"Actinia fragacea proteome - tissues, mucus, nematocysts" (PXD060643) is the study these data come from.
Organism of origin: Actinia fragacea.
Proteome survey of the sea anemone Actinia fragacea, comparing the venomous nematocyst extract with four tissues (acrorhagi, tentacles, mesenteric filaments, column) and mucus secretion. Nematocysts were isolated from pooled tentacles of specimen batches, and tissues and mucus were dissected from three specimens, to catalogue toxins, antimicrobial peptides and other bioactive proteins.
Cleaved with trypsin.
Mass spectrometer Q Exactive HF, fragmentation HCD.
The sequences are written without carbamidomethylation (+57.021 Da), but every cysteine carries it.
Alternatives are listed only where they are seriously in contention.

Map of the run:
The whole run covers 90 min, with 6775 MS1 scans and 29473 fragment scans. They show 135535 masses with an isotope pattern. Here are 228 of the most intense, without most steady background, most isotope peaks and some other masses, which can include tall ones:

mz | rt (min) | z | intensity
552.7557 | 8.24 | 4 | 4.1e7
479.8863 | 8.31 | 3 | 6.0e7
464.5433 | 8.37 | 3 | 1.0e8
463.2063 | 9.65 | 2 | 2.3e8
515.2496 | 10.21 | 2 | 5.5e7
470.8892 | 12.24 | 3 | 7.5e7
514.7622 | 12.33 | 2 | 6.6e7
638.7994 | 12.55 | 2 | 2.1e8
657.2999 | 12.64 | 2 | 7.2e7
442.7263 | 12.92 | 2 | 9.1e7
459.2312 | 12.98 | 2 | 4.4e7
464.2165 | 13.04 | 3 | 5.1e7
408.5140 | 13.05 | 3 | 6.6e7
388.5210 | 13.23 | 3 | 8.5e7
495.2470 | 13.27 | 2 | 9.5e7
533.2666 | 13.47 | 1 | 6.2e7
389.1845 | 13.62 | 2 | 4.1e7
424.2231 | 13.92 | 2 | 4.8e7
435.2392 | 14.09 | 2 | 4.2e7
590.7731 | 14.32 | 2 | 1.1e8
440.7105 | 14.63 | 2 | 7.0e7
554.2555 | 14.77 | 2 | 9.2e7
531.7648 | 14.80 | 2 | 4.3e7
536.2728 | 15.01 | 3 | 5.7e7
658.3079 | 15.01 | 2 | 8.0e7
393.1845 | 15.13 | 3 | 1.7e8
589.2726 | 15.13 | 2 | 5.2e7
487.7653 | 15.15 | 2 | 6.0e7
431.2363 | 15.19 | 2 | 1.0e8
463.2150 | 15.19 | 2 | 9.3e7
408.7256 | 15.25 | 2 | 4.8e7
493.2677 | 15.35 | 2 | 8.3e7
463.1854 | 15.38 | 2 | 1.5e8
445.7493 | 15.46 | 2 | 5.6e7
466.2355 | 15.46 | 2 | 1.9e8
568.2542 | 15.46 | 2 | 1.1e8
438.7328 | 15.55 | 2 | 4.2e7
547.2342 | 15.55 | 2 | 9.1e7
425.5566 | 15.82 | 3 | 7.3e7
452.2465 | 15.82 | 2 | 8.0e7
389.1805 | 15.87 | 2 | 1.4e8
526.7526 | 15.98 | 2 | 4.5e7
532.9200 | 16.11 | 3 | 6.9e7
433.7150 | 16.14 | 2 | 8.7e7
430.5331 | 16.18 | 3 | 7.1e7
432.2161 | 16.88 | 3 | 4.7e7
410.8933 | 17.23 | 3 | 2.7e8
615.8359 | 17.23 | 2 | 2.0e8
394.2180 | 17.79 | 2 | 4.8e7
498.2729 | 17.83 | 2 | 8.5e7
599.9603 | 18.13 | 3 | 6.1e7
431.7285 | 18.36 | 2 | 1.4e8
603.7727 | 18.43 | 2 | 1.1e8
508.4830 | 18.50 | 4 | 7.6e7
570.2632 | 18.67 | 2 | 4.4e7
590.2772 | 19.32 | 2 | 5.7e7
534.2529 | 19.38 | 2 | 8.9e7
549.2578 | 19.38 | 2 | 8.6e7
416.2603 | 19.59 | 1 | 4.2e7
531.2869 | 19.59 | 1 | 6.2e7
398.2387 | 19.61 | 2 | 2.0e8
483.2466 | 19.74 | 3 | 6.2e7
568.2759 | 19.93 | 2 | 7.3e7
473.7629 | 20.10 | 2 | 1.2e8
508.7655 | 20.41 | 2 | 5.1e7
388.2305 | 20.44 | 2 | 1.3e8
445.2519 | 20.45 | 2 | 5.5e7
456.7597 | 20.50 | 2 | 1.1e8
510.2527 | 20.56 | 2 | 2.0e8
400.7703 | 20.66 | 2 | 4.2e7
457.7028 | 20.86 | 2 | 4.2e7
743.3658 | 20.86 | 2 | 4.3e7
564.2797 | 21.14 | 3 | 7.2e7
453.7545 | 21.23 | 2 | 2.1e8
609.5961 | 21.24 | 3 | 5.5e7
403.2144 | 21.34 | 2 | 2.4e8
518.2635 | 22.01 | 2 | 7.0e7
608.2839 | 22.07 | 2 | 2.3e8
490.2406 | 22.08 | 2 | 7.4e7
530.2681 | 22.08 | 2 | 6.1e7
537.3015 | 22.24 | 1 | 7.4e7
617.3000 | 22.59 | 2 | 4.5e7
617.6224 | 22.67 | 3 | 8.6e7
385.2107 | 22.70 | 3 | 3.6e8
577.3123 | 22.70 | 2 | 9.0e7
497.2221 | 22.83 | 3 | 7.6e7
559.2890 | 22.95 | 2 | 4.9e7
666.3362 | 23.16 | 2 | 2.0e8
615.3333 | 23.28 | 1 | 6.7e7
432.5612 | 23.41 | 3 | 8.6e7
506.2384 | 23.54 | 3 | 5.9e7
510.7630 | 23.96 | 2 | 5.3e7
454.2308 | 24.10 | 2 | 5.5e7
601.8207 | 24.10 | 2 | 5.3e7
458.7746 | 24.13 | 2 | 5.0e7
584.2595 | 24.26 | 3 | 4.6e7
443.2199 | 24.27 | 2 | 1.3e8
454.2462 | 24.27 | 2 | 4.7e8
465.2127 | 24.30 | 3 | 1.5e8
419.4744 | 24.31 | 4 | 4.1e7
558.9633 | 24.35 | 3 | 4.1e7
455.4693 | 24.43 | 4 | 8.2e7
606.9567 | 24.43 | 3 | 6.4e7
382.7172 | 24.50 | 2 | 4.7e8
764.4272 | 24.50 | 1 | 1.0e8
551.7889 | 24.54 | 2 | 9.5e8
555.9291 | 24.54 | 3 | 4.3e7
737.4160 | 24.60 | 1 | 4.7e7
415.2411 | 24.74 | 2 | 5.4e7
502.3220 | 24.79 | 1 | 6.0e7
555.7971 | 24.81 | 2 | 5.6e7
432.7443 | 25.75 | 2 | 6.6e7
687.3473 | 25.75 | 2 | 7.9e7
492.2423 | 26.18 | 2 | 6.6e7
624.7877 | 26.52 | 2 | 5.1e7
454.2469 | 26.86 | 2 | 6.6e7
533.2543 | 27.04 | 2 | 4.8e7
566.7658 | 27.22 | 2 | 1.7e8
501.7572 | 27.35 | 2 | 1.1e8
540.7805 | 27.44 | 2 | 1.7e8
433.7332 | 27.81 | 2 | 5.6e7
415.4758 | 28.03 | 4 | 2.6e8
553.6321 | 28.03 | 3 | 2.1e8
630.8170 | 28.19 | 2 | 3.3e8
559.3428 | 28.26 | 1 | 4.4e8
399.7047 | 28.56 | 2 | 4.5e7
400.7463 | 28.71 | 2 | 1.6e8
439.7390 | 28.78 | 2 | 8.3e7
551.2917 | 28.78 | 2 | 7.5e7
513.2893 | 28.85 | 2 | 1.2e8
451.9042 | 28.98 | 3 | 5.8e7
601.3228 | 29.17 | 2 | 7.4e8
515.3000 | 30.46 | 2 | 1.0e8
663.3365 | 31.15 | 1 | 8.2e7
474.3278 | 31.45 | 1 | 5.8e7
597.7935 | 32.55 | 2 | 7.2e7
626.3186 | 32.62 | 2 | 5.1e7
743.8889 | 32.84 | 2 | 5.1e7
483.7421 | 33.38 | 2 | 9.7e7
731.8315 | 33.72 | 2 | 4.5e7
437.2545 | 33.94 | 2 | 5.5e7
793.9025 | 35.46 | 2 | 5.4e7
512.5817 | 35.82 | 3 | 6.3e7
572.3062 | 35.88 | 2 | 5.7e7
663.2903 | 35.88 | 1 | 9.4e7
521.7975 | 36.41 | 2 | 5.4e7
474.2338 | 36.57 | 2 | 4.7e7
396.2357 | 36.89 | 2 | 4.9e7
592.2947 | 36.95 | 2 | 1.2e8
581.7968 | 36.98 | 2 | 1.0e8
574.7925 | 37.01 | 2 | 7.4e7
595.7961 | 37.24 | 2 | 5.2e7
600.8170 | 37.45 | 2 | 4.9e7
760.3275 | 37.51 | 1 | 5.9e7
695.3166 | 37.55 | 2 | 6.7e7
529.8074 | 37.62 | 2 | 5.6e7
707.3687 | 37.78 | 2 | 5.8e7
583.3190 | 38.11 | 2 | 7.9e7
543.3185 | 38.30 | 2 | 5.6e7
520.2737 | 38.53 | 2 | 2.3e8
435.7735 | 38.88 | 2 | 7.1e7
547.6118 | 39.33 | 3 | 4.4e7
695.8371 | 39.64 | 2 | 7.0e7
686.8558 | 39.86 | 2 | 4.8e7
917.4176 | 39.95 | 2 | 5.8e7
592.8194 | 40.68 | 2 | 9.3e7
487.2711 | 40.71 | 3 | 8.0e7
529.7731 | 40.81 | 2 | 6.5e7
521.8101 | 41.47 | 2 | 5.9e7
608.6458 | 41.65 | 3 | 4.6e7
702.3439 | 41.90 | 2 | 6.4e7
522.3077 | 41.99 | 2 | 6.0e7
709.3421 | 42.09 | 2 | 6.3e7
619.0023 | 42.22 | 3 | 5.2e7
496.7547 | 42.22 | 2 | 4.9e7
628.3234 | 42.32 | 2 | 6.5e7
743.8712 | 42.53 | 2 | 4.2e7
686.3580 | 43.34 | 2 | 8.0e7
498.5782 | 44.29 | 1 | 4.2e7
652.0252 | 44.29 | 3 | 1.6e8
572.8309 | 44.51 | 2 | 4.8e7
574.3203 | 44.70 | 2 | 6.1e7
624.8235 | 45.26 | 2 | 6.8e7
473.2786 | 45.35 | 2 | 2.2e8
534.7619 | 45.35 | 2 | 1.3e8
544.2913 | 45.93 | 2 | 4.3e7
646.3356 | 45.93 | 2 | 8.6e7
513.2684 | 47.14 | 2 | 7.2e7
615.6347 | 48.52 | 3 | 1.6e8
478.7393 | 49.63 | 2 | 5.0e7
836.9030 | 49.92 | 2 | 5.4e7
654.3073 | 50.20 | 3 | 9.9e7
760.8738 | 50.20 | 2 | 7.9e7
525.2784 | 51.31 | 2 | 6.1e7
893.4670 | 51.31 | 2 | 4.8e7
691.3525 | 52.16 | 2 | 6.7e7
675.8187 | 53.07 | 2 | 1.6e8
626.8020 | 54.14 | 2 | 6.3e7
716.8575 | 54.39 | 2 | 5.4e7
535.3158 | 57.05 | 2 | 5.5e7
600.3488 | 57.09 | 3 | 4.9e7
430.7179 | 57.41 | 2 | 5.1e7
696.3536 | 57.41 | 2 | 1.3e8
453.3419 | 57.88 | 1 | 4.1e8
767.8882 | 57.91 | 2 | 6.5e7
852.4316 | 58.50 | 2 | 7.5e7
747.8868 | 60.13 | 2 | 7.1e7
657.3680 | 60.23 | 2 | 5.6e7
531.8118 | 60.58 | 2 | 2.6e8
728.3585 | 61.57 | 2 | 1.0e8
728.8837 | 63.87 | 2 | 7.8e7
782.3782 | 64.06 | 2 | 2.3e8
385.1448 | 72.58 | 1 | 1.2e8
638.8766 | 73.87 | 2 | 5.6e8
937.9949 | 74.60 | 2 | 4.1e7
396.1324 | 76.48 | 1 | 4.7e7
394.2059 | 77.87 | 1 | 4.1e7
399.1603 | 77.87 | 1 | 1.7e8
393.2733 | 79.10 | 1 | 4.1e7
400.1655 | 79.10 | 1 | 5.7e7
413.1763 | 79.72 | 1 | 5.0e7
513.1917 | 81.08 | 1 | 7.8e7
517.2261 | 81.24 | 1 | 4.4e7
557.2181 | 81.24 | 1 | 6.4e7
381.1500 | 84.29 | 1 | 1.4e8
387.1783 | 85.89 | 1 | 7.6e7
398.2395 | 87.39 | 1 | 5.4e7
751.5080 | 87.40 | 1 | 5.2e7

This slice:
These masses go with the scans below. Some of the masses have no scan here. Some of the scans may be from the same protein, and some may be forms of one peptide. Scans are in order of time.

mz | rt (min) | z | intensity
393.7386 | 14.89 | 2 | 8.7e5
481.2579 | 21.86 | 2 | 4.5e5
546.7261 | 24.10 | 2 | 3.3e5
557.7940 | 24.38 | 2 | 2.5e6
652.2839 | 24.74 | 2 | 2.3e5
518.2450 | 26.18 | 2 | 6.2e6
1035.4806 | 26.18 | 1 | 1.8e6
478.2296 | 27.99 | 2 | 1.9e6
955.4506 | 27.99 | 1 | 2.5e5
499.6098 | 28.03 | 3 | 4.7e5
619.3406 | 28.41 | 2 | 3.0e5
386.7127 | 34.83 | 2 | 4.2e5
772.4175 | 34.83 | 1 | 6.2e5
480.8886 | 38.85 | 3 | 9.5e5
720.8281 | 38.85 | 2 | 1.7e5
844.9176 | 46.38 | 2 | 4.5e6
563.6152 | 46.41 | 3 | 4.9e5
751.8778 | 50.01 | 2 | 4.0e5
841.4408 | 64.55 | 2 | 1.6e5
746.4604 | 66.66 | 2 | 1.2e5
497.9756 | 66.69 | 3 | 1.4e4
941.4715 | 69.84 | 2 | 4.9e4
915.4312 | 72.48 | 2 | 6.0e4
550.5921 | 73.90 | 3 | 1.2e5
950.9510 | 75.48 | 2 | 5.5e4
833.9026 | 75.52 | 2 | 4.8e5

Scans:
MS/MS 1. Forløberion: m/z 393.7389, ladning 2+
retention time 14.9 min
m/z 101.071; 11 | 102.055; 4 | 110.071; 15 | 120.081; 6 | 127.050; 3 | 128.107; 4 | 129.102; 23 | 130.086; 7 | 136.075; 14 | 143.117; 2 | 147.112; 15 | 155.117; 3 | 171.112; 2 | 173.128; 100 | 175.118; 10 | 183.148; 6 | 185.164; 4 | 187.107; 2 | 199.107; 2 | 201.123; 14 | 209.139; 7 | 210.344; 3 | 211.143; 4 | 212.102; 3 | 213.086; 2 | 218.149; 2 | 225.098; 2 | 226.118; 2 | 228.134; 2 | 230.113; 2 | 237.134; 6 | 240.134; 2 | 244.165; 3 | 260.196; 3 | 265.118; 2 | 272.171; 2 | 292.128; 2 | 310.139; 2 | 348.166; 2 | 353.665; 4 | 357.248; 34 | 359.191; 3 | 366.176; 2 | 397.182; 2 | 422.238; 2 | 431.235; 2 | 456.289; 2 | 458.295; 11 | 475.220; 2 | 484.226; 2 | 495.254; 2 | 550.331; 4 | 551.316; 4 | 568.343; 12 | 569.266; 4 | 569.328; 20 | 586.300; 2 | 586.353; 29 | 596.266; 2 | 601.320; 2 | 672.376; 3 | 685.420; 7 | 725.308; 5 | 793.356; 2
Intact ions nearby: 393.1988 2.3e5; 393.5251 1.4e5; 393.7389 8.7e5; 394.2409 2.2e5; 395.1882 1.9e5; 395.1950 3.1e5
Interpretation: TVQTPIK
Estimated probability: 0.99
Source protein: SAP domain-containing ribonucleoprotein-like (LOC116306151, A0A6P8IY28, Actinia tenebrosa)
Fragment annotation:
imm Q: 101.071
y1-H2O: 129.102
y1-NH3: 130.086
y1: 147.112
internal TP-CO: 171.112
a2: 173.128
internal PI-CO: 183.148
internal TP: 199.107
b2: 201.123
internal PI: 211.143
internal QT-H2O: 212.102
internal VQ: 228.134
internal QT: 230.113
y2: 260.196
y3: 357.248
y4: 458.295
y5-H2O: 568.343
y5-NH3: 569.328
y5: 586.353
y6: 685.420

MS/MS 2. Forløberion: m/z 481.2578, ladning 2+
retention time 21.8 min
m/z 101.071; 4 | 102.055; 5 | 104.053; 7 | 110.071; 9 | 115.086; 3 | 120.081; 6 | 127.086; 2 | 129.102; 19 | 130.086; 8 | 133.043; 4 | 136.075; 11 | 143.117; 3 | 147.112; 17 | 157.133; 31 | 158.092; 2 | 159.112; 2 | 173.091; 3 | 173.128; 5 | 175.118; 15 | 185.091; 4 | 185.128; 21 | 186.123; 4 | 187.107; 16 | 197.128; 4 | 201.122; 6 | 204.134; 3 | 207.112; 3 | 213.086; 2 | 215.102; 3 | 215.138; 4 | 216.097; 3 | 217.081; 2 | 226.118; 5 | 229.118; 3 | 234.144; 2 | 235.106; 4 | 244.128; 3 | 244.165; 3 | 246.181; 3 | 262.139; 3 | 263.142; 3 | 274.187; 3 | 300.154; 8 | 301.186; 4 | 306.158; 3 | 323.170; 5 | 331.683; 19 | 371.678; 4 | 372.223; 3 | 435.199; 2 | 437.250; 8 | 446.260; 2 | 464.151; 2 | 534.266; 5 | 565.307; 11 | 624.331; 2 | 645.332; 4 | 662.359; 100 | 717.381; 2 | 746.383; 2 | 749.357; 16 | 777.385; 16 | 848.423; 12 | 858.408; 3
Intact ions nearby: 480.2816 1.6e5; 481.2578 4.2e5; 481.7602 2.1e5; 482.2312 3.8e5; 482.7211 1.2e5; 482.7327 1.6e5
Interpretation: LADPQYVR
Estimated probability: 0.99
Source protein: Branched-chain-amino-acid aminotransferase (LOC116306378, A0A6P8J2J0, Actinia tenebrosa)
Fragment annotation:
imm Q: 101.071
imm Y: 136.075
a2: 157.133
y1-NH3: 158.092
y1: 175.118
internal DP-CO: 185.091
b2: 185.128
internal DP: 213.086
internal PQ: 226.118
y2: 274.187
b3: 300.154
y5-NH3++: 323.170
y5++: 331.683
y3: 437.250
y4: 565.307
y5-NH3: 645.332
y5: 662.359
y6: 777.385
y7: 848.423

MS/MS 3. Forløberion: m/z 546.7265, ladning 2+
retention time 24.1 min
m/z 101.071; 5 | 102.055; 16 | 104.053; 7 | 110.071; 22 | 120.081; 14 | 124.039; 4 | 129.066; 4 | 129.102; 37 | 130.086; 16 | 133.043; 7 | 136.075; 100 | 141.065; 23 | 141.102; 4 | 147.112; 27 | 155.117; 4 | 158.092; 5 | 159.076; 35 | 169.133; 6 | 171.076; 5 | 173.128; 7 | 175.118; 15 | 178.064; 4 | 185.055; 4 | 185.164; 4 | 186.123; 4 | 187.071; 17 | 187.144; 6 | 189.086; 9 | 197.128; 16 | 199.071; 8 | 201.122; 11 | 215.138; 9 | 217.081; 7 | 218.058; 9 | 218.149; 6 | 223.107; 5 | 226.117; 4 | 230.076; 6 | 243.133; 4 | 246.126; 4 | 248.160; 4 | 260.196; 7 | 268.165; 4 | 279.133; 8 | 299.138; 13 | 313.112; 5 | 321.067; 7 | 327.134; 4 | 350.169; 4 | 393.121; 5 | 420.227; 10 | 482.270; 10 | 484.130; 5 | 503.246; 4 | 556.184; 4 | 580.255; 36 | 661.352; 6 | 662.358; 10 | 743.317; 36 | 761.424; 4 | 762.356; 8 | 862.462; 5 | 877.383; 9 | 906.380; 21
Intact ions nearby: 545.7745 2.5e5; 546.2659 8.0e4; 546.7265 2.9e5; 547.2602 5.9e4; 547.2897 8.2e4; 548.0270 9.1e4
Interpretation: GEYYCCIK
Estimated probability: 0.99
Source protein: Uncharacterized protein LOC116305849 (LOC116305849, A0A6P8J0I3, Actinia tenebrosa)
Fragment annotation:
imm E: 102.055
y1-H2O: 129.102
y1-NH3: 130.086
imm C(cam): 133.043
imm Y: 136.075
y1: 147.112
a2: 159.076
b2: 187.071
y2: 260.196
internal YY-CO: 299.138
internal CC: 321.067
internal YY: 327.134
y3: 420.227
internal YCC: 484.130
y4: 580.255
y5: 743.317
y6: 906.380

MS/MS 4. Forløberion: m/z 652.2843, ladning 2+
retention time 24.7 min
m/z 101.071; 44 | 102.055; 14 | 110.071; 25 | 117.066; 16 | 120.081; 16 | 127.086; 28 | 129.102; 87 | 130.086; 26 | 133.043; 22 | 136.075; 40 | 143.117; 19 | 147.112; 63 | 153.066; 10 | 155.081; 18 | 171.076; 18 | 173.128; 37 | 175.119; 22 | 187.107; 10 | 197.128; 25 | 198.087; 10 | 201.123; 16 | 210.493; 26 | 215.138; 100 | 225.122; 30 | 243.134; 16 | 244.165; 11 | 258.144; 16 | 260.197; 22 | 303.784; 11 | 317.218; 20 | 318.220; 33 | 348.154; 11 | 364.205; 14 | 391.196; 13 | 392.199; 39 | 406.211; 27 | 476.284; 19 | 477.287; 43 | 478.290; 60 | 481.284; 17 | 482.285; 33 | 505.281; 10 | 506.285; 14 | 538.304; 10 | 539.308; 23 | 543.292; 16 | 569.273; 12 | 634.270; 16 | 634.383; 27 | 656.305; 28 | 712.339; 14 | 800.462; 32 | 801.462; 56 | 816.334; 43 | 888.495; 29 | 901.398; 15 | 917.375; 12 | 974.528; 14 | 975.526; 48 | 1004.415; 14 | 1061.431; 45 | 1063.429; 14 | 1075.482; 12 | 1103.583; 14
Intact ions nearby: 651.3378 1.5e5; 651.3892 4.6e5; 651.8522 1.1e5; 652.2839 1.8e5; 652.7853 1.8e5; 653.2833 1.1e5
Interpretation: ELGSTCSYCVK
Estimated probability: 0.99
Source protein: Uncharacterized protein LOC116300486 (LOC116300486, A0A6P8IAN3, Actinia tenebrosa)
Fragment annotation:
a1: 102.055
y1-H2O: 129.102
y1-NH3: 130.086
imm C(cam): 133.043
imm Y: 136.075
y1: 147.112
a2: 215.138
b2-H2O: 225.122
b2: 243.134
internal LGS: 258.144
y3: 406.211
y4: 569.273
y5: 656.305
y6: 816.334
y7: 917.375
y8: 1004.415
y9: 1061.431

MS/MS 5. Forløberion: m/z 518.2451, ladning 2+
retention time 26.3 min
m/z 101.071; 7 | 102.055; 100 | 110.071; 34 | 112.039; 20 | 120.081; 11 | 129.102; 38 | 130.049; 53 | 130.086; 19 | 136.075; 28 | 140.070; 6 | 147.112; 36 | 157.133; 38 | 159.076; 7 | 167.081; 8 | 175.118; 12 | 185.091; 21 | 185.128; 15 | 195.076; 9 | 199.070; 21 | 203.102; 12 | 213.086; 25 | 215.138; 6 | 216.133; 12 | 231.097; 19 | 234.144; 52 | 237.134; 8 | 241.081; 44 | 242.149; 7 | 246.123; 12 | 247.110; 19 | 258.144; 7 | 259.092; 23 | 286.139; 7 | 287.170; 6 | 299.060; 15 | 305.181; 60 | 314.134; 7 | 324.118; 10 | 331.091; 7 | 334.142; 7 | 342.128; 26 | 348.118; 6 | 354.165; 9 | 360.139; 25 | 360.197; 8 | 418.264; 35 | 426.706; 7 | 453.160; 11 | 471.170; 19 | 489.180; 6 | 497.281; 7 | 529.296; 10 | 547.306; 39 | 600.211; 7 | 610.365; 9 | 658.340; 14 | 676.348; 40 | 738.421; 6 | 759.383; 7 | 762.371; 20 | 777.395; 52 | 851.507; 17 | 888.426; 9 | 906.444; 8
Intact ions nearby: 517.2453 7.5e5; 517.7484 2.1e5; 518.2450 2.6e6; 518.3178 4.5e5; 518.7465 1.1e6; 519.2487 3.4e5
Interpretation: (+42.01)-SETEELASK
Estimated probability: 0.99
Source protein: EF-hand domain-containing protein D2-like (LOC116296524, A0A6P8HVH6, Actinia tenebrosa)
Fragment annotation:
a1: 102.055
y1-H2O: 129.102
b1: 130.049
y1-NH3: 130.086
y1: 147.112
internal AS: 159.076
y2-H2O: 216.133
a2: 231.097
y2: 234.144
b2-H2O: 241.081
b2: 259.092
y3-H2O: 287.170
y3: 305.181
b3-H2O: 342.128
b3: 360.139
y4: 418.264
b4-H2O: 471.170
b4: 489.180
y5-H2O: 529.296
y5: 547.306
b5-H2O: 600.211
y6-H2O: 658.340
y6: 676.348
y7-H2O: 759.383
y7: 777.395
y8-H2O: 888.426
y8: 906.444
Probably mixed in: AILQIHVNK, 2+, precursor 518.32. Ions: b2 185.128, y4 497.281, y5 610.365, y6 738.421, y7 851.507

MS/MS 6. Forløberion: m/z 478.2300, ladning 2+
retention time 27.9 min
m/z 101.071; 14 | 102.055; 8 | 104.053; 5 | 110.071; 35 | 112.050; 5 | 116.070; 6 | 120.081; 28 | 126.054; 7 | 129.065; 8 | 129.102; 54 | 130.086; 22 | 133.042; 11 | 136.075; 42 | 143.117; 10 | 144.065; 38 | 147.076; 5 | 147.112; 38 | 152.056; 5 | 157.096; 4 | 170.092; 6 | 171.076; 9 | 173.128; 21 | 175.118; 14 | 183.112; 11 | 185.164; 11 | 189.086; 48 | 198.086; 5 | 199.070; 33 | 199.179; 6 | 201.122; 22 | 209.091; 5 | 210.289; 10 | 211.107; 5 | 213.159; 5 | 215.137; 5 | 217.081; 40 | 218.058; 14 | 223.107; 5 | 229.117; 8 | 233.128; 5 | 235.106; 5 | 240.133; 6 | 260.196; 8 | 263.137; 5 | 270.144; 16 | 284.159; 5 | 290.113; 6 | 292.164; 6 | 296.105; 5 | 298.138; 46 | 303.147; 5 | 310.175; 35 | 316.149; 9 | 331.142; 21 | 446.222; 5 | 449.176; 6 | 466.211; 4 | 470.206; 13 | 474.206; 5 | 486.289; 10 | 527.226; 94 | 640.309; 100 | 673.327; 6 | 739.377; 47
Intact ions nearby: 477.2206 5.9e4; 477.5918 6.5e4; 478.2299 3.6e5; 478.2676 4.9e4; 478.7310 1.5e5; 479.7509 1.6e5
Interpretation: DTVLGCYK
Estimated probability: 0.99
Source protein: Uncharacterized protein LOC116302295 isoform X1 (LOC116302295, A0A6P8IKV6, Actinia tenebrosa)
Fragment annotation:
y1-H2O: 129.102
y1-NH3: 130.086
imm C(cam): 133.042
imm Y: 136.075
y1: 147.112
internal TV-CO: 173.128
internal TV-H2O: 183.112
internal VL-CO: 185.164
a2: 189.086
b2-H2O: 199.070
internal TV: 201.122
internal VL: 213.159
b2: 217.081
internal GC: 218.058
y2-H2O: 292.164
b3-H2O: 298.138
y2: 310.175
b3: 316.149
internal LGC: 331.142
y3: 470.206
y4: 527.226
y5: 640.309
y6: 739.377

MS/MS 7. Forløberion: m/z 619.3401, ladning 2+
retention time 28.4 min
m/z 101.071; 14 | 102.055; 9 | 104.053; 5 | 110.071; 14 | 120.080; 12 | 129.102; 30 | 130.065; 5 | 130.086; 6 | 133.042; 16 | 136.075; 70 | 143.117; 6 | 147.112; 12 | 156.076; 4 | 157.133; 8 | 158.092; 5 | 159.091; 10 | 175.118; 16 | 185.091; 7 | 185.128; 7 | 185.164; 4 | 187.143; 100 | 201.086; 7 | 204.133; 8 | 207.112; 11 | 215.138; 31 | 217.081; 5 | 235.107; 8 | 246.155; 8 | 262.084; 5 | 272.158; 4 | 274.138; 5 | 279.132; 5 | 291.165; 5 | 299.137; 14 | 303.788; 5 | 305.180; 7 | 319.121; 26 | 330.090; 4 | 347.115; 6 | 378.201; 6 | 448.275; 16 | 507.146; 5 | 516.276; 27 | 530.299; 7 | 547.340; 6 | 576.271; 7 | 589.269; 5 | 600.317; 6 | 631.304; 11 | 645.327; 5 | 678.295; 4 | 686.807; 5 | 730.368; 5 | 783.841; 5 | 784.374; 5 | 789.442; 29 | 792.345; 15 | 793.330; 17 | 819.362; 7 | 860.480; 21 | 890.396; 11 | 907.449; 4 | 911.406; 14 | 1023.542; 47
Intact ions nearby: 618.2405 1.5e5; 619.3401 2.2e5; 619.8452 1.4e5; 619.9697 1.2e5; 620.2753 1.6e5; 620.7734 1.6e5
Interpretation: TIYAGNAVTTVK
Estimated probability: 0.99
Source protein: Electron transfer flavoprotein subunit alpha (LOC116297087, A0A6P8HXJ6, Actinia tenebrosa)
Fragment annotation:
y1-H2O: 129.102
y1-NH3: 130.086
imm Y: 136.075
y1: 147.112
a2: 187.143
internal YA-CO: 207.112
b2: 215.138
internal YA: 235.107
internal AVT: 272.158
b3: 378.201
y4: 448.275
y5: 547.340
y8: 789.442
y9: 860.480
y10: 1023.542

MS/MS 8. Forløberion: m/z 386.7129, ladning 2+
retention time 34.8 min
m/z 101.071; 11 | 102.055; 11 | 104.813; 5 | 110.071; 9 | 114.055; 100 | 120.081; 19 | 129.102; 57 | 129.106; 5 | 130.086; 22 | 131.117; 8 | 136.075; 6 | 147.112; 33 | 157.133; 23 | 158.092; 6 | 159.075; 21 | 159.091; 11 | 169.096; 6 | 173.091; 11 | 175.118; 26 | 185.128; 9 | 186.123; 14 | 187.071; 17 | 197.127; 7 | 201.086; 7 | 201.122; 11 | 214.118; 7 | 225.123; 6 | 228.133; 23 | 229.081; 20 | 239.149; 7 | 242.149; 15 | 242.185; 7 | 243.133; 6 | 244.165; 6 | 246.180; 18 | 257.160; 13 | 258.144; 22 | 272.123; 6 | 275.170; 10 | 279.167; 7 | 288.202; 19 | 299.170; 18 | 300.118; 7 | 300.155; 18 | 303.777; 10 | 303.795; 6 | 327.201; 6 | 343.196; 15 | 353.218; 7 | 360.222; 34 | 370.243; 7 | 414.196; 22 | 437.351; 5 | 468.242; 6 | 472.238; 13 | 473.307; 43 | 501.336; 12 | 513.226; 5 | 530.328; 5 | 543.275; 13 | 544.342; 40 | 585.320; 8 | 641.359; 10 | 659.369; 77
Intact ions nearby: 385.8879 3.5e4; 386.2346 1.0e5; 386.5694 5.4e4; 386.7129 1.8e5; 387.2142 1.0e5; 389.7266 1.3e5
Interpretation: (+42.01)-ADALNVK
Estimated probability: 0.99
Source protein: SAP domain-containing ribonucleoprotein-like (LOC116306151, A0A6P8IY28, Actinia tenebrosa)
Fragment annotation:
b1: 114.055
y1-H2O: 129.102
y1-NH3: 130.086
y1: 147.112
internal AL-CO: 157.133
internal DA-CO: 159.075
internal AL: 185.128
internal NV-CO: 186.123
internal DA: 187.071
a2: 201.086
internal NV: 214.118
internal LN: 228.133
b2: 229.081
y2: 246.180
a3: 272.123
internal ALN: 299.170
b3: 300.118
internal DAL: 300.155
internal LNV: 327.201
y3-NH3: 343.196
y3: 360.222
internal DALN: 414.196
y4: 473.307
y5: 544.342
y6-H2O: 641.359
y6: 659.369

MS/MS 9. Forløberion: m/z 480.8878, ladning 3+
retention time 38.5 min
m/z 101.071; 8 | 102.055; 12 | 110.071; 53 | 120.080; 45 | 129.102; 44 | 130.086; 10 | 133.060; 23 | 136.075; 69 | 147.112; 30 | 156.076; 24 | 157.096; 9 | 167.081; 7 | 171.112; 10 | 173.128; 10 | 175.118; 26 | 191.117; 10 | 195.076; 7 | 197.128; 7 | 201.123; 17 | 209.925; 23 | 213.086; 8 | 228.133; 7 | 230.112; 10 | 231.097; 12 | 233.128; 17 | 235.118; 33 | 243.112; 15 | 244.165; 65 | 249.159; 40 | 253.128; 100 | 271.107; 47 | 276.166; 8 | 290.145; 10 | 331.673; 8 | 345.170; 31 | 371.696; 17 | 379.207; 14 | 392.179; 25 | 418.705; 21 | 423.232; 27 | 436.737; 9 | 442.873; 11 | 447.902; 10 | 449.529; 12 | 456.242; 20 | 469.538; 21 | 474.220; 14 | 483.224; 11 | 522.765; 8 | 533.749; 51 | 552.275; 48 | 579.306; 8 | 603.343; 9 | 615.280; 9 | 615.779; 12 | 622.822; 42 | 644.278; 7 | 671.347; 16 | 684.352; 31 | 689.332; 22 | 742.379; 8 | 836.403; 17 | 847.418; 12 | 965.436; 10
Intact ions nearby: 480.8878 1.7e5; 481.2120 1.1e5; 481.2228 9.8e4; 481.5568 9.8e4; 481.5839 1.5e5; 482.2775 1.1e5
Interpretation: NPYTEFHEFTR
Estimated probability: 0.99
Source protein: EF-hand domain-containing protein D2-like (LOC116296524, A0A6P8HVH6, Actinia tenebrosa)
Fragment annotation:
imm E: 102.055
imm H: 110.071
imm F: 120.080
imm Y: 136.075
y1: 175.118
b2-NH3: 195.076
y2: 276.166
y5++: 345.170
y6++: 418.705
y3: 423.232
y10+++: 442.873
y7-H2O++: 474.220
y7++: 483.224
y8++: 533.749
y4: 552.275
y9++: 615.280
y9++ isotope: 615.779
y5: 689.332
y6: 836.403
y7: 965.436

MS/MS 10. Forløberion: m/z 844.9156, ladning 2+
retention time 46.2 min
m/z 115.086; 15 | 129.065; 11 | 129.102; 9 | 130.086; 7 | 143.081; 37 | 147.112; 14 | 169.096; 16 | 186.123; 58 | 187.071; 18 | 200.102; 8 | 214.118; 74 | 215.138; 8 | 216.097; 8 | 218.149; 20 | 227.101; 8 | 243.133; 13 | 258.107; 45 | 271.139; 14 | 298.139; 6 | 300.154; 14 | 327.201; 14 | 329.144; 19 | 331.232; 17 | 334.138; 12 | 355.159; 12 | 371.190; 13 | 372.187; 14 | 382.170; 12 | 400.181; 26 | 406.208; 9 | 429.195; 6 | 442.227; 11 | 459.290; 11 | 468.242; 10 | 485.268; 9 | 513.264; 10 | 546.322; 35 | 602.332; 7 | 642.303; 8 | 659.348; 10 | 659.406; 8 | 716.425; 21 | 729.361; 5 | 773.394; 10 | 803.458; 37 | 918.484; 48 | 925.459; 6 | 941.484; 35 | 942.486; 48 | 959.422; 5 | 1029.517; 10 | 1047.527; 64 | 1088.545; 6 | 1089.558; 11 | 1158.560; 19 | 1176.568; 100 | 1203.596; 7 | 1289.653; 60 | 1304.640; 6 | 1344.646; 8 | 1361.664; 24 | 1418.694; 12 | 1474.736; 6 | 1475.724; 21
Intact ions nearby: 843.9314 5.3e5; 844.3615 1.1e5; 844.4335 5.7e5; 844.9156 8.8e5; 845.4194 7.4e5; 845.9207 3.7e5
Interpretation: AAAGELEEDSGLSQLAK
Estimated probability: 0.99
Source protein: EF-hand domain-containing protein D2-like (LOC116296524, A0A6P8HVH6, Actinia tenebrosa)
Fragment annotation:
a2: 115.086
internal AG: 129.065
y1-H2O: 129.102
y1-NH3: 130.086
b2: 143.081
y1: 147.112
a3: 186.123
internal GE: 187.071
internal AAG: 200.102
b3: 214.118
internal EL-CO: 215.138
internal SQ: 216.097
y2: 218.149
internal EL: 243.133
internal AGE: 258.107
b4: 271.139
internal GEL: 300.154
internal AAGE: 329.144
y3: 331.232
internal AGEL: 371.190
a5: 372.187
b5-H2O: 382.170
b5: 400.181
internal GELE: 429.195
y4: 459.290
a6: 485.268
b6: 513.264
y5: 546.322
b7: 642.303
y6: 659.406
y7: 716.425
y14-H2O++: 729.361
y8: 803.458
y9: 918.484
y10-H2O: 1029.517
y10: 1047.527
y11-H2O: 1158.560
y11: 1176.568
y12: 1289.653
y13: 1418.694
y14: 1475.724

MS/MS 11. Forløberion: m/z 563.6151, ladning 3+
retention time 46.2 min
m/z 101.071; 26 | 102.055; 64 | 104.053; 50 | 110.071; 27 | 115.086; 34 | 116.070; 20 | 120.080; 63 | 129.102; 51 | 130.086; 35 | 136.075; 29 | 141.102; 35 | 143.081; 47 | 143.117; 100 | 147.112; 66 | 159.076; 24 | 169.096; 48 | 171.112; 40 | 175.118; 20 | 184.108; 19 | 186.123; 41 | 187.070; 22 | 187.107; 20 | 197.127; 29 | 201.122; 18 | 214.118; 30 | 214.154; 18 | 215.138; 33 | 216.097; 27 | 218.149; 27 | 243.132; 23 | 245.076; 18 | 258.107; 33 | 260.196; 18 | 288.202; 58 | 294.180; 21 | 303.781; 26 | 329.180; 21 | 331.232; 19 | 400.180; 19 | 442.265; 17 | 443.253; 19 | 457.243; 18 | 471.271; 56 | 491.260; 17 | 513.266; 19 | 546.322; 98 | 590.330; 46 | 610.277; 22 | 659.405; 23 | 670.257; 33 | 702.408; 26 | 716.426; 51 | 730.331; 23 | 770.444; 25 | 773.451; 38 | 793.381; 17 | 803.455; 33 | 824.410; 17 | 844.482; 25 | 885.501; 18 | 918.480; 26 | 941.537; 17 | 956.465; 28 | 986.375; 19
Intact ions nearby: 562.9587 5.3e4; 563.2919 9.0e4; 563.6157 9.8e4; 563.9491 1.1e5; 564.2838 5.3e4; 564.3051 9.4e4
Same neutral mass as scan 10, at another charge and at about the same time. Shared peaks include that scan's y1, y2, y3, y5, y6, y7, y8 and y9.
Interpretation: AAAGELEEDSGLSQLAK
Estimated probability: 0.99
Source protein: EF-hand domain-containing protein D2-like (LOC116296524, A0A6P8HVH6, Actinia tenebrosa)
Fragment annotation:
imm Q: 101.071
imm E: 102.055
a2: 115.086
y1-H2O: 129.102
y1-NH3: 130.086
b2: 143.081
y1: 147.112
a3: 186.123
y2-NH3: 201.122
b3: 214.118
y2: 218.149
internal AGE: 258.107
internal LSQ: 329.180
y3: 331.232
b5: 400.180
y4-NH3: 442.265
b6: 513.266
y5: 546.322
y6: 659.405
y7: 716.426
y8: 803.455
y9: 918.480

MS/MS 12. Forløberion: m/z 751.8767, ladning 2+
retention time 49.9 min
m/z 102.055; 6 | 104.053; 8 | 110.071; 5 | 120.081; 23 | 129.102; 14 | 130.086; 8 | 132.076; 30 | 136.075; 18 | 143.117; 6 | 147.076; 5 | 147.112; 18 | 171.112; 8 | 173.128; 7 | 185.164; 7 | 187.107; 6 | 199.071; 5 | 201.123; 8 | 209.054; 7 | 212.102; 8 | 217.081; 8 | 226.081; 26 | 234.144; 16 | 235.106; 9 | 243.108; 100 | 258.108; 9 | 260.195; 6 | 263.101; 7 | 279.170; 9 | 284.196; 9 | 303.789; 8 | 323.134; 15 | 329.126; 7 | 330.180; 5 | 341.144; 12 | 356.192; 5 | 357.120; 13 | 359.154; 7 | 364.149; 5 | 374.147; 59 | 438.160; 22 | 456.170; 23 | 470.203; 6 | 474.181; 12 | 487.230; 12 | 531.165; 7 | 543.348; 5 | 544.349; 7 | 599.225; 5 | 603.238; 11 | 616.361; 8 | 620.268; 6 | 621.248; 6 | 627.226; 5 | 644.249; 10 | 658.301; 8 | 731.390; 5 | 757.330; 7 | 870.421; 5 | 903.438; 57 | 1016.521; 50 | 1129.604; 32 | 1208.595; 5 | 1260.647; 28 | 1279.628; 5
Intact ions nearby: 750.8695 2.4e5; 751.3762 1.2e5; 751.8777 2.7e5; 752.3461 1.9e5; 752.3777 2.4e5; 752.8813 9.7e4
Interpretation: NQMLLGDDNEIIK
Estimated probability: 0.99
Source protein: Uncharacterized protein LOC116305849 (LOC116305849, A0A6P8J0I3, Actinia tenebrosa)
Fragment annotation:
imm E: 102.055
imm M: 104.053
y1-H2O: 129.102
y1-NH3: 130.086
internal LG-CO: 143.117
y1: 147.112
internal LG: 171.112
b2-NH3: 226.081
b2: 243.108
y2: 260.195
internal LLG: 284.196
b3-NH3: 357.120
b3: 374.147
b4-NH3: 470.203
b4: 487.230
y5: 616.361
y6: 731.390
y8: 903.438
y9: 1016.521
y10: 1129.604
y11: 1260.647

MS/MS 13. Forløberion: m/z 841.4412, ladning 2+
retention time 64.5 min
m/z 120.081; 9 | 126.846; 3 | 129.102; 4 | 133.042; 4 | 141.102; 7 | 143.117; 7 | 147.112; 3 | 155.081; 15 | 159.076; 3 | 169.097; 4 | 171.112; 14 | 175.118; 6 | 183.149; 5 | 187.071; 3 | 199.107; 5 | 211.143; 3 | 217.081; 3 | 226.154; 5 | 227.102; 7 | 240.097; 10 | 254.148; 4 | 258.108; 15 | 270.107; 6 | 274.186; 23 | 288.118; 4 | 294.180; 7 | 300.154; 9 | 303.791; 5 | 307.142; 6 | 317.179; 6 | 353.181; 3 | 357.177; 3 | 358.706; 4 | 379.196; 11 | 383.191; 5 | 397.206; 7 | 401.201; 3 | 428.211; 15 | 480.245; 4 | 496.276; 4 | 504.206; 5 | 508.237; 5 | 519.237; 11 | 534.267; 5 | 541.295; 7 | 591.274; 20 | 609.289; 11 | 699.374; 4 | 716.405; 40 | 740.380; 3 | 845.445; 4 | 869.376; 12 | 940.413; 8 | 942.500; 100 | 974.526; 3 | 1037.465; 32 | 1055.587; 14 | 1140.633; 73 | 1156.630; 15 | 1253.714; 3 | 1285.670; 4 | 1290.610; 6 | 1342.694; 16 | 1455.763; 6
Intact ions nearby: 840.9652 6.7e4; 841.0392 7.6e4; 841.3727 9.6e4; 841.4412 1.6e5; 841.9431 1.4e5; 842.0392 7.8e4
Interpretation: EPIGETLPEPPSFLR
Estimated probability: 0.99
Source protein: Hemicentin-1-like (LOC116295559, A0A6P8I2Y8, Actinia tenebrosa)
Fragment annotation:
imm F: 120.081
y1: 175.118
a2: 199.107
b2: 227.102
internal GET-H2O: 270.107
internal GET: 288.118
internal IGE: 300.154
b4-H2O: 379.196
b4: 397.206
internal IGET: 401.201
b5-H2O: 508.237
b6-H2O: 609.289
y6-NH3: 699.374
y6: 716.405
b7: 740.380
y7: 845.445
y8: 942.500
y9: 1055.587
y10: 1156.630
y11: 1285.670
y12: 1342.694

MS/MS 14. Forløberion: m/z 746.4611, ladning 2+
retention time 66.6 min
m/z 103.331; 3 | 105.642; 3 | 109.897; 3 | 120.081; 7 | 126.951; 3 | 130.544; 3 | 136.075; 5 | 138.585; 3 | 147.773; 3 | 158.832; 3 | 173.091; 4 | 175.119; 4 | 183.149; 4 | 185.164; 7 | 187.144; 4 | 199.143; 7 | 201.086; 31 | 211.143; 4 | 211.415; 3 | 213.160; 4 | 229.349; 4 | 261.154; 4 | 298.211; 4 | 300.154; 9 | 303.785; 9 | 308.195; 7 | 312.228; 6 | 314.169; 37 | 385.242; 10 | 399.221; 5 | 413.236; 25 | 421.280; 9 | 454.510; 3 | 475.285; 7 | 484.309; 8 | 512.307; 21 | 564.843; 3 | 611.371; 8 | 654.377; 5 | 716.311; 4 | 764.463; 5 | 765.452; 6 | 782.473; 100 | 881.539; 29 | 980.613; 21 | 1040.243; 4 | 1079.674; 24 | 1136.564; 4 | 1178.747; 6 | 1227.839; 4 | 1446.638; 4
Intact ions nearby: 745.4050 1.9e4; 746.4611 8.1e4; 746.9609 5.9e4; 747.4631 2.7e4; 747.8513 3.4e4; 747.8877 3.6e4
Interpretation: AELVVVVPPIITNK
Estimated probability: 0.99
Source protein: Hemicentin-1-like (LOC116295559, A0A6P8I2Y8, Actinia tenebrosa)
Fragment annotation:
a2: 173.091
internal PI-CO: 183.149
internal LV-CO: 185.164
internal VV: 199.143
b2: 201.086
internal PI: 211.143
internal LV: 213.160
y2: 261.154
internal VVV: 298.211
internal PPI: 308.195
internal LVV: 312.228
b3: 314.169
a4: 385.242
b4: 413.236
internal PPII: 421.280
y4: 475.285
a5: 484.309
b5: 512.307
b6: 611.371
y7-H2O: 764.463
y7-NH3: 765.452
y7: 782.473
y8: 881.539
y9: 980.613
y10: 1079.674
y11: 1178.747

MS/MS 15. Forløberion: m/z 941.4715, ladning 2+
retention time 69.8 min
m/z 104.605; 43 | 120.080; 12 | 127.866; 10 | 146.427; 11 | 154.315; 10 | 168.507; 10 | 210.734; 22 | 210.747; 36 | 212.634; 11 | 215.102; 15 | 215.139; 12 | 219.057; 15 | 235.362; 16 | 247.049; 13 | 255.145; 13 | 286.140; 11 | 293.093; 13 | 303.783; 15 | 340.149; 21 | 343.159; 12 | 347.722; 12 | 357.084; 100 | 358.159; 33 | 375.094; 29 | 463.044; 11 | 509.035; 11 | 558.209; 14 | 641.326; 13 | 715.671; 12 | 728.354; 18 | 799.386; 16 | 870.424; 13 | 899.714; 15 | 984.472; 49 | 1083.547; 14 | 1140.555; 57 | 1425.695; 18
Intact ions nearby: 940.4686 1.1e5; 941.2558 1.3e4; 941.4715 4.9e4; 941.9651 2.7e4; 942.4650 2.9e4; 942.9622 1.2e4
Interpretation: EIDVGEVGVGGAASFFEAK
Estimated probability: 0.90
Source protein: EF-hand domain-containing protein D2-like (LOC116296524, A0A6P8HVH6, Actinia tenebrosa)
Fragment annotation:
imm F: 120.080
a2: 215.139
internal VGE: 286.140
b3-H2O: 340.149
internal GEVG: 343.159
b3: 358.159
y5: 641.326
y6: 728.354
b8: 799.386
y8: 870.424
y10: 984.472
b12: 1083.547
y12: 1140.555
y15: 1425.695

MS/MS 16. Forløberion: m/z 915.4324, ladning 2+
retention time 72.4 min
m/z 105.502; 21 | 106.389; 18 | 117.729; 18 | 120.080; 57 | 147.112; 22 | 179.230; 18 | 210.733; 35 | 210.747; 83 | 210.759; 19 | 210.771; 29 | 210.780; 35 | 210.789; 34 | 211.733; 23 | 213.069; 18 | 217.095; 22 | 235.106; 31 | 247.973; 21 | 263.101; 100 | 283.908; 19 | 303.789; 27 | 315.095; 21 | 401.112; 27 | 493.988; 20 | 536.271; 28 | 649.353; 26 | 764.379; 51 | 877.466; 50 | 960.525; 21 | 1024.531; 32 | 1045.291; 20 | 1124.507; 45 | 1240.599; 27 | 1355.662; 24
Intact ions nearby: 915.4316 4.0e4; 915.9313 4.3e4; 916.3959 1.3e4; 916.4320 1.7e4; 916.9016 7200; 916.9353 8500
Interpretation: FDVNNDTFLDLM(+15.99)ELK
Estimated probability: 0.99
Source protein: EF-hand domain-containing protein D2-like (LOC116296524, A0A6P8HVH6, Actinia tenebrosa)
Fragment annotation:
imm F: 120.080
y1: 147.112
a2: 235.106
b2: 263.101
y4: 536.271
y5: 649.353
y6: 764.379
y7: 877.466
y8: 1024.531
y10: 1240.599

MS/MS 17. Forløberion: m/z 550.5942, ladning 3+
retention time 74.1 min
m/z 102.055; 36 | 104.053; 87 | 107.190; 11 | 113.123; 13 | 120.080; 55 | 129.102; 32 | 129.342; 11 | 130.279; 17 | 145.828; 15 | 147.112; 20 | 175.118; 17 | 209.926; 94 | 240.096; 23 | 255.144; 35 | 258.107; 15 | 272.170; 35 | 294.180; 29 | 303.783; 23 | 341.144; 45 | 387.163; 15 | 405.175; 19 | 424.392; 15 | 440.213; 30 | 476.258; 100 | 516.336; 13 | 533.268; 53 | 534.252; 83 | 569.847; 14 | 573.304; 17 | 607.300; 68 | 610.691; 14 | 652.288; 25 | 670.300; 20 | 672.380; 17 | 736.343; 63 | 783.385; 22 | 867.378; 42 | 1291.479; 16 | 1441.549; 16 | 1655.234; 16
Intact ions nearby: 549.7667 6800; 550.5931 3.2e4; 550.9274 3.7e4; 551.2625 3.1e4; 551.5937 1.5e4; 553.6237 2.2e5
Interpretation: PNEVETLMEMGFPR
Estimated probability: 0.99
Source protein: UBX domain-containing protein 1-A-like (LOC116294357, A0A6P8HQG7, Actinia tenebrosa)
Fragment annotation:
imm E: 102.055
imm M: 104.053
imm F: 120.080
y1: 175.118
y2-NH3: 255.144
y2: 272.170
b3: 341.144
b4: 440.213
y4: 476.258
y5: 607.300
b6-H2O: 652.288
b6: 670.300
y6: 736.343
b7: 783.385
y7: 867.378

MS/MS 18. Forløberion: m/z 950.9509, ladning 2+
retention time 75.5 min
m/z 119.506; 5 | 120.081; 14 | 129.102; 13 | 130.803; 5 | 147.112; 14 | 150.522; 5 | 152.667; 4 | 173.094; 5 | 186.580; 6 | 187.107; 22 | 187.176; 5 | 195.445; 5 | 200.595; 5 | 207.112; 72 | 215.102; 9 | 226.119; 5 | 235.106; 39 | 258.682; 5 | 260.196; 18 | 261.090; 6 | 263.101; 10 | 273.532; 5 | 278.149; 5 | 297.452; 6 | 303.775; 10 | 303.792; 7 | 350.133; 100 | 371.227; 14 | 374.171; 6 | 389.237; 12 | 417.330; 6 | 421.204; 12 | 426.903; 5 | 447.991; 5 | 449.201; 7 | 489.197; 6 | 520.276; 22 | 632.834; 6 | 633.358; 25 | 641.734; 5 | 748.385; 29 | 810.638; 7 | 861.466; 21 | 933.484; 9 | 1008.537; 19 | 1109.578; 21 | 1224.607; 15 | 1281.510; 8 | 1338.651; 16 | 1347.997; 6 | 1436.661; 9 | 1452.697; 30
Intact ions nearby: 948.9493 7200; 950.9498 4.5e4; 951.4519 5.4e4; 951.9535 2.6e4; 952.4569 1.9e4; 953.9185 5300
Interpretation: SFDVNNDTFLDLMELK
Estimated probability: 0.99
Source protein: EF-hand domain-containing protein D2-like (LOC116296524, A0A6P8HVH6, Actinia tenebrosa)
Fragment annotation:
imm F: 120.081
y1-H2O: 129.102
y1: 147.112
internal DV-CO: 187.107
a2: 207.112
internal DV: 215.102
b2: 235.106
y2: 260.196
internal ME: 261.090
internal FD: 263.101
b3: 350.133
y3-H2O: 371.227
internal LME: 374.171
y3: 389.237
a4: 421.204
b4: 449.201
internal DLME: 489.197
y4: 520.276
y5: 633.358
y6: 748.385
y7: 861.466
y8: 1008.537
y9: 1109.578
y10: 1224.607
y11: 1338.651
y12: 1452.697

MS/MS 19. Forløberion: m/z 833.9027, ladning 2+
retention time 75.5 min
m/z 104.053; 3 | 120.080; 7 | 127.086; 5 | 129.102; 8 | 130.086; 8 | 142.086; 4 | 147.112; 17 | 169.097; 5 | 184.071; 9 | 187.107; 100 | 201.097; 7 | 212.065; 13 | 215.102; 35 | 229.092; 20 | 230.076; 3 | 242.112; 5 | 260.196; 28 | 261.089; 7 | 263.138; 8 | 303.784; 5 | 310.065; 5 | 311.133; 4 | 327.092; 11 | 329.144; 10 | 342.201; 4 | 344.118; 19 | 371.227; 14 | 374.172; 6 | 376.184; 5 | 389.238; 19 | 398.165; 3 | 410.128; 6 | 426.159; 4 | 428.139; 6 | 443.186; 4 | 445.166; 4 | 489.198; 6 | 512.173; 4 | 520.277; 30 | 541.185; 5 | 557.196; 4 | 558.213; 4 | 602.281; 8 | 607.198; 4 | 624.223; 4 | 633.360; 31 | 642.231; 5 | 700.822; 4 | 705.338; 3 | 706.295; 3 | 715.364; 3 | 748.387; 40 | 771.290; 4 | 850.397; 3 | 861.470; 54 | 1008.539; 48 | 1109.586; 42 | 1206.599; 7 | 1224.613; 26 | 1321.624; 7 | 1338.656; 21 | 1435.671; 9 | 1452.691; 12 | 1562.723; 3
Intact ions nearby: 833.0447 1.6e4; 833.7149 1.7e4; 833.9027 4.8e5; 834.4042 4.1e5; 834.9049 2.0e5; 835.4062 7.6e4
Relative to scan 18, this peptide measures about 234.10 Da lighter. The two peak together, so the shorter may have broken off the longer in the ion source. The peaks in common include that scan's y5, y6, y7, y8, y9, y10, y11 and y12. Shifted by that mass: scan 18's b4 to 215.102 (b2 here).
Interpretation: DVNNDTFLDLMELK
Estimated probability: 0.99
Source protein: EF-hand domain-containing protein D2-like (LOC116296524, A0A6P8HVH6, Actinia tenebrosa)
Fragment annotation:
imm M: 104.053
imm F: 120.080
y1-H2O: 129.102
y1-NH3: 130.086
y1: 147.112
a2: 187.107
internal NN-CO: 201.097
b2: 215.102
internal NN: 229.092
internal ND: 230.076
y2: 260.196
internal ME: 261.089
b3-H2O: 311.133
b3: 329.144
internal LDL: 342.201
internal NND: 344.118
y3-H2O: 371.227
internal LME: 374.172
internal FLD: 376.184
y3: 389.238
b4-NH3: 426.159
b4: 443.186
internal NNDT: 445.166
internal DLME: 489.198
y4: 520.277
b5-NH3: 541.185
b5: 558.213
y5: 633.360
b6-NH3: 642.231
y6: 748.387
y7: 861.470
y8: 1008.539
y9: 1109.586
y10-H2O: 1206.599
y10: 1224.613
y11-NH3: 1321.624
y11: 1338.656
y12-NH3: 1435.671
y12: 1452.691

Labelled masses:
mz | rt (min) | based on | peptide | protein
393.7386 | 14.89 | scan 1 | TVQTPIK | SAP domain-containing ribonucleoprotein-like (A0A6P8IY28)
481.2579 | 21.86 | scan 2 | LADPQYVR | Branched-chain-amino-acid aminotransferase (A0A6P8J2J0)
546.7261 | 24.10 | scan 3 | GEYYCCIK | Uncharacterized protein LOC116305849 (A0A6P8J0I3)
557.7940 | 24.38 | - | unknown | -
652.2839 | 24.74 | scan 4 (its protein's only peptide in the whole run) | ELGSTCSYCVK | Uncharacterized protein LOC116300486 (A0A6P8IAN3) (rests on one peptide)
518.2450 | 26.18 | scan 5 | (+42.01)-SETEELASK | EF-hand domain-containing protein D2-like (A0A6P8HVH6)
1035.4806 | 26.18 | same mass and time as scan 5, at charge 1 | (+42.01)-SETEELASK | EF-hand domain-containing protein D2-like (A0A6P8HVH6)
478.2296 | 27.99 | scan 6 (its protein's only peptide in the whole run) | DTVLGCYK | Uncharacterized protein LOC116302295 isoform X1 (A0A6P8IKV6) (rests on one peptide)
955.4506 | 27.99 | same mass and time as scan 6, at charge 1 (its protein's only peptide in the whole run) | DTVLGCYK | Uncharacterized protein LOC116302295 isoform X1 (A0A6P8IKV6) (rests on one peptide)
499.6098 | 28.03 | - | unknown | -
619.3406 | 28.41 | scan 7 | TIYAGNAVTTVK | Electron transfer flavoprotein subunit alpha (A0A6P8HXJ6)
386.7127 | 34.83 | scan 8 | (+42.01)-ADALNVK | SAP domain-containing ribonucleoprotein-like (A0A6P8IY28)
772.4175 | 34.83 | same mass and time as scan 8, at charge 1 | (+42.01)-ADALNVK | SAP domain-containing ribonucleoprotein-like (A0A6P8IY28)
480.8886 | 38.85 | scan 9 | NPYTEFHEFTR | EF-hand domain-containing protein D2-like (A0A6P8HVH6)
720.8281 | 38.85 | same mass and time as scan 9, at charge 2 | NPYTEFHEFTR | EF-hand domain-containing protein D2-like (A0A6P8HVH6)
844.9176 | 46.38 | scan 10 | AAAGELEEDSGLSQLAK | EF-hand domain-containing protein D2-like (A0A6P8HVH6)
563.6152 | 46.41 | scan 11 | AAAGELEEDSGLSQLAK | EF-hand domain-containing protein D2-like (A0A6P8HVH6)
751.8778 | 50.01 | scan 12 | NQMLLGDDNEIIK | Uncharacterized protein LOC116305849 (A0A6P8J0I3)
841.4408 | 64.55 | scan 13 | EPIGETLPEPPSFLR | Hemicentin-1-like (A0A6P8I2Y8)
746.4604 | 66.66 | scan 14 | AELVVVVPPIITNK | Hemicentin-1-like (A0A6P8I2Y8)
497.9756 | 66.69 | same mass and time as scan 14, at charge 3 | AELVVVVPPIITNK | Hemicentin-1-like (A0A6P8I2Y8)
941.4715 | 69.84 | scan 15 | EIDVGEVGVGGAASFFEAK | EF-hand domain-containing protein D2-like (A0A6P8HVH6)
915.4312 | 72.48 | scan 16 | FDVNNDTFLDLM(+15.99)ELK | EF-hand domain-containing protein D2-like (A0A6P8HVH6)
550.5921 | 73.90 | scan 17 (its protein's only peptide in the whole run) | PNEVETLMEMGFPR | UBX domain-containing protein 1-A-like (A0A6P8HQG7) (rests on one peptide)
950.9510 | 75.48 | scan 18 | SFDVNNDTFLDLMELK | EF-hand domain-containing protein D2-like (A0A6P8HVH6)
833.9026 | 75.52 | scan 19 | DVNNDTFLDLMELK | EF-hand domain-containing protein D2-like (A0A6P8HVH6)

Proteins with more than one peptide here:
- Scans 1 and 8: 2 peptides of SAP domain-containing ribonucleoprotein-like (LOC116306151, A0A6P8IY28, Actinia tenebrosa). These scans cover residues 2-8 and 115-121 of its 236 residues.
- Scans 3 and 12: 2 peptides of Uncharacterized protein LOC116305849 (LOC116305849, A0A6P8J0I3, Actinia tenebrosa). These scans cover residues 248-260 and 327-334 of its 418 residues.
- Scans 5, 9, 10, 11, 15, 16, 18 and 19: 7 peptides of EF-hand domain-containing protein D2-like (LOC116296524, A0A6P8HVH6, Actinia tenebrosa). These scans cover residues 2-10, 33-43, 55-70, 112-128 and 131-149 of its 195 residues.
- Scans 13 and 14: 2 peptides of Hemicentin-1-like (LOC116295559, A0A6P8I2Y8, Actinia tenebrosa). These scans cover residues 132-145 and 2031-2045 of its 2152 residues.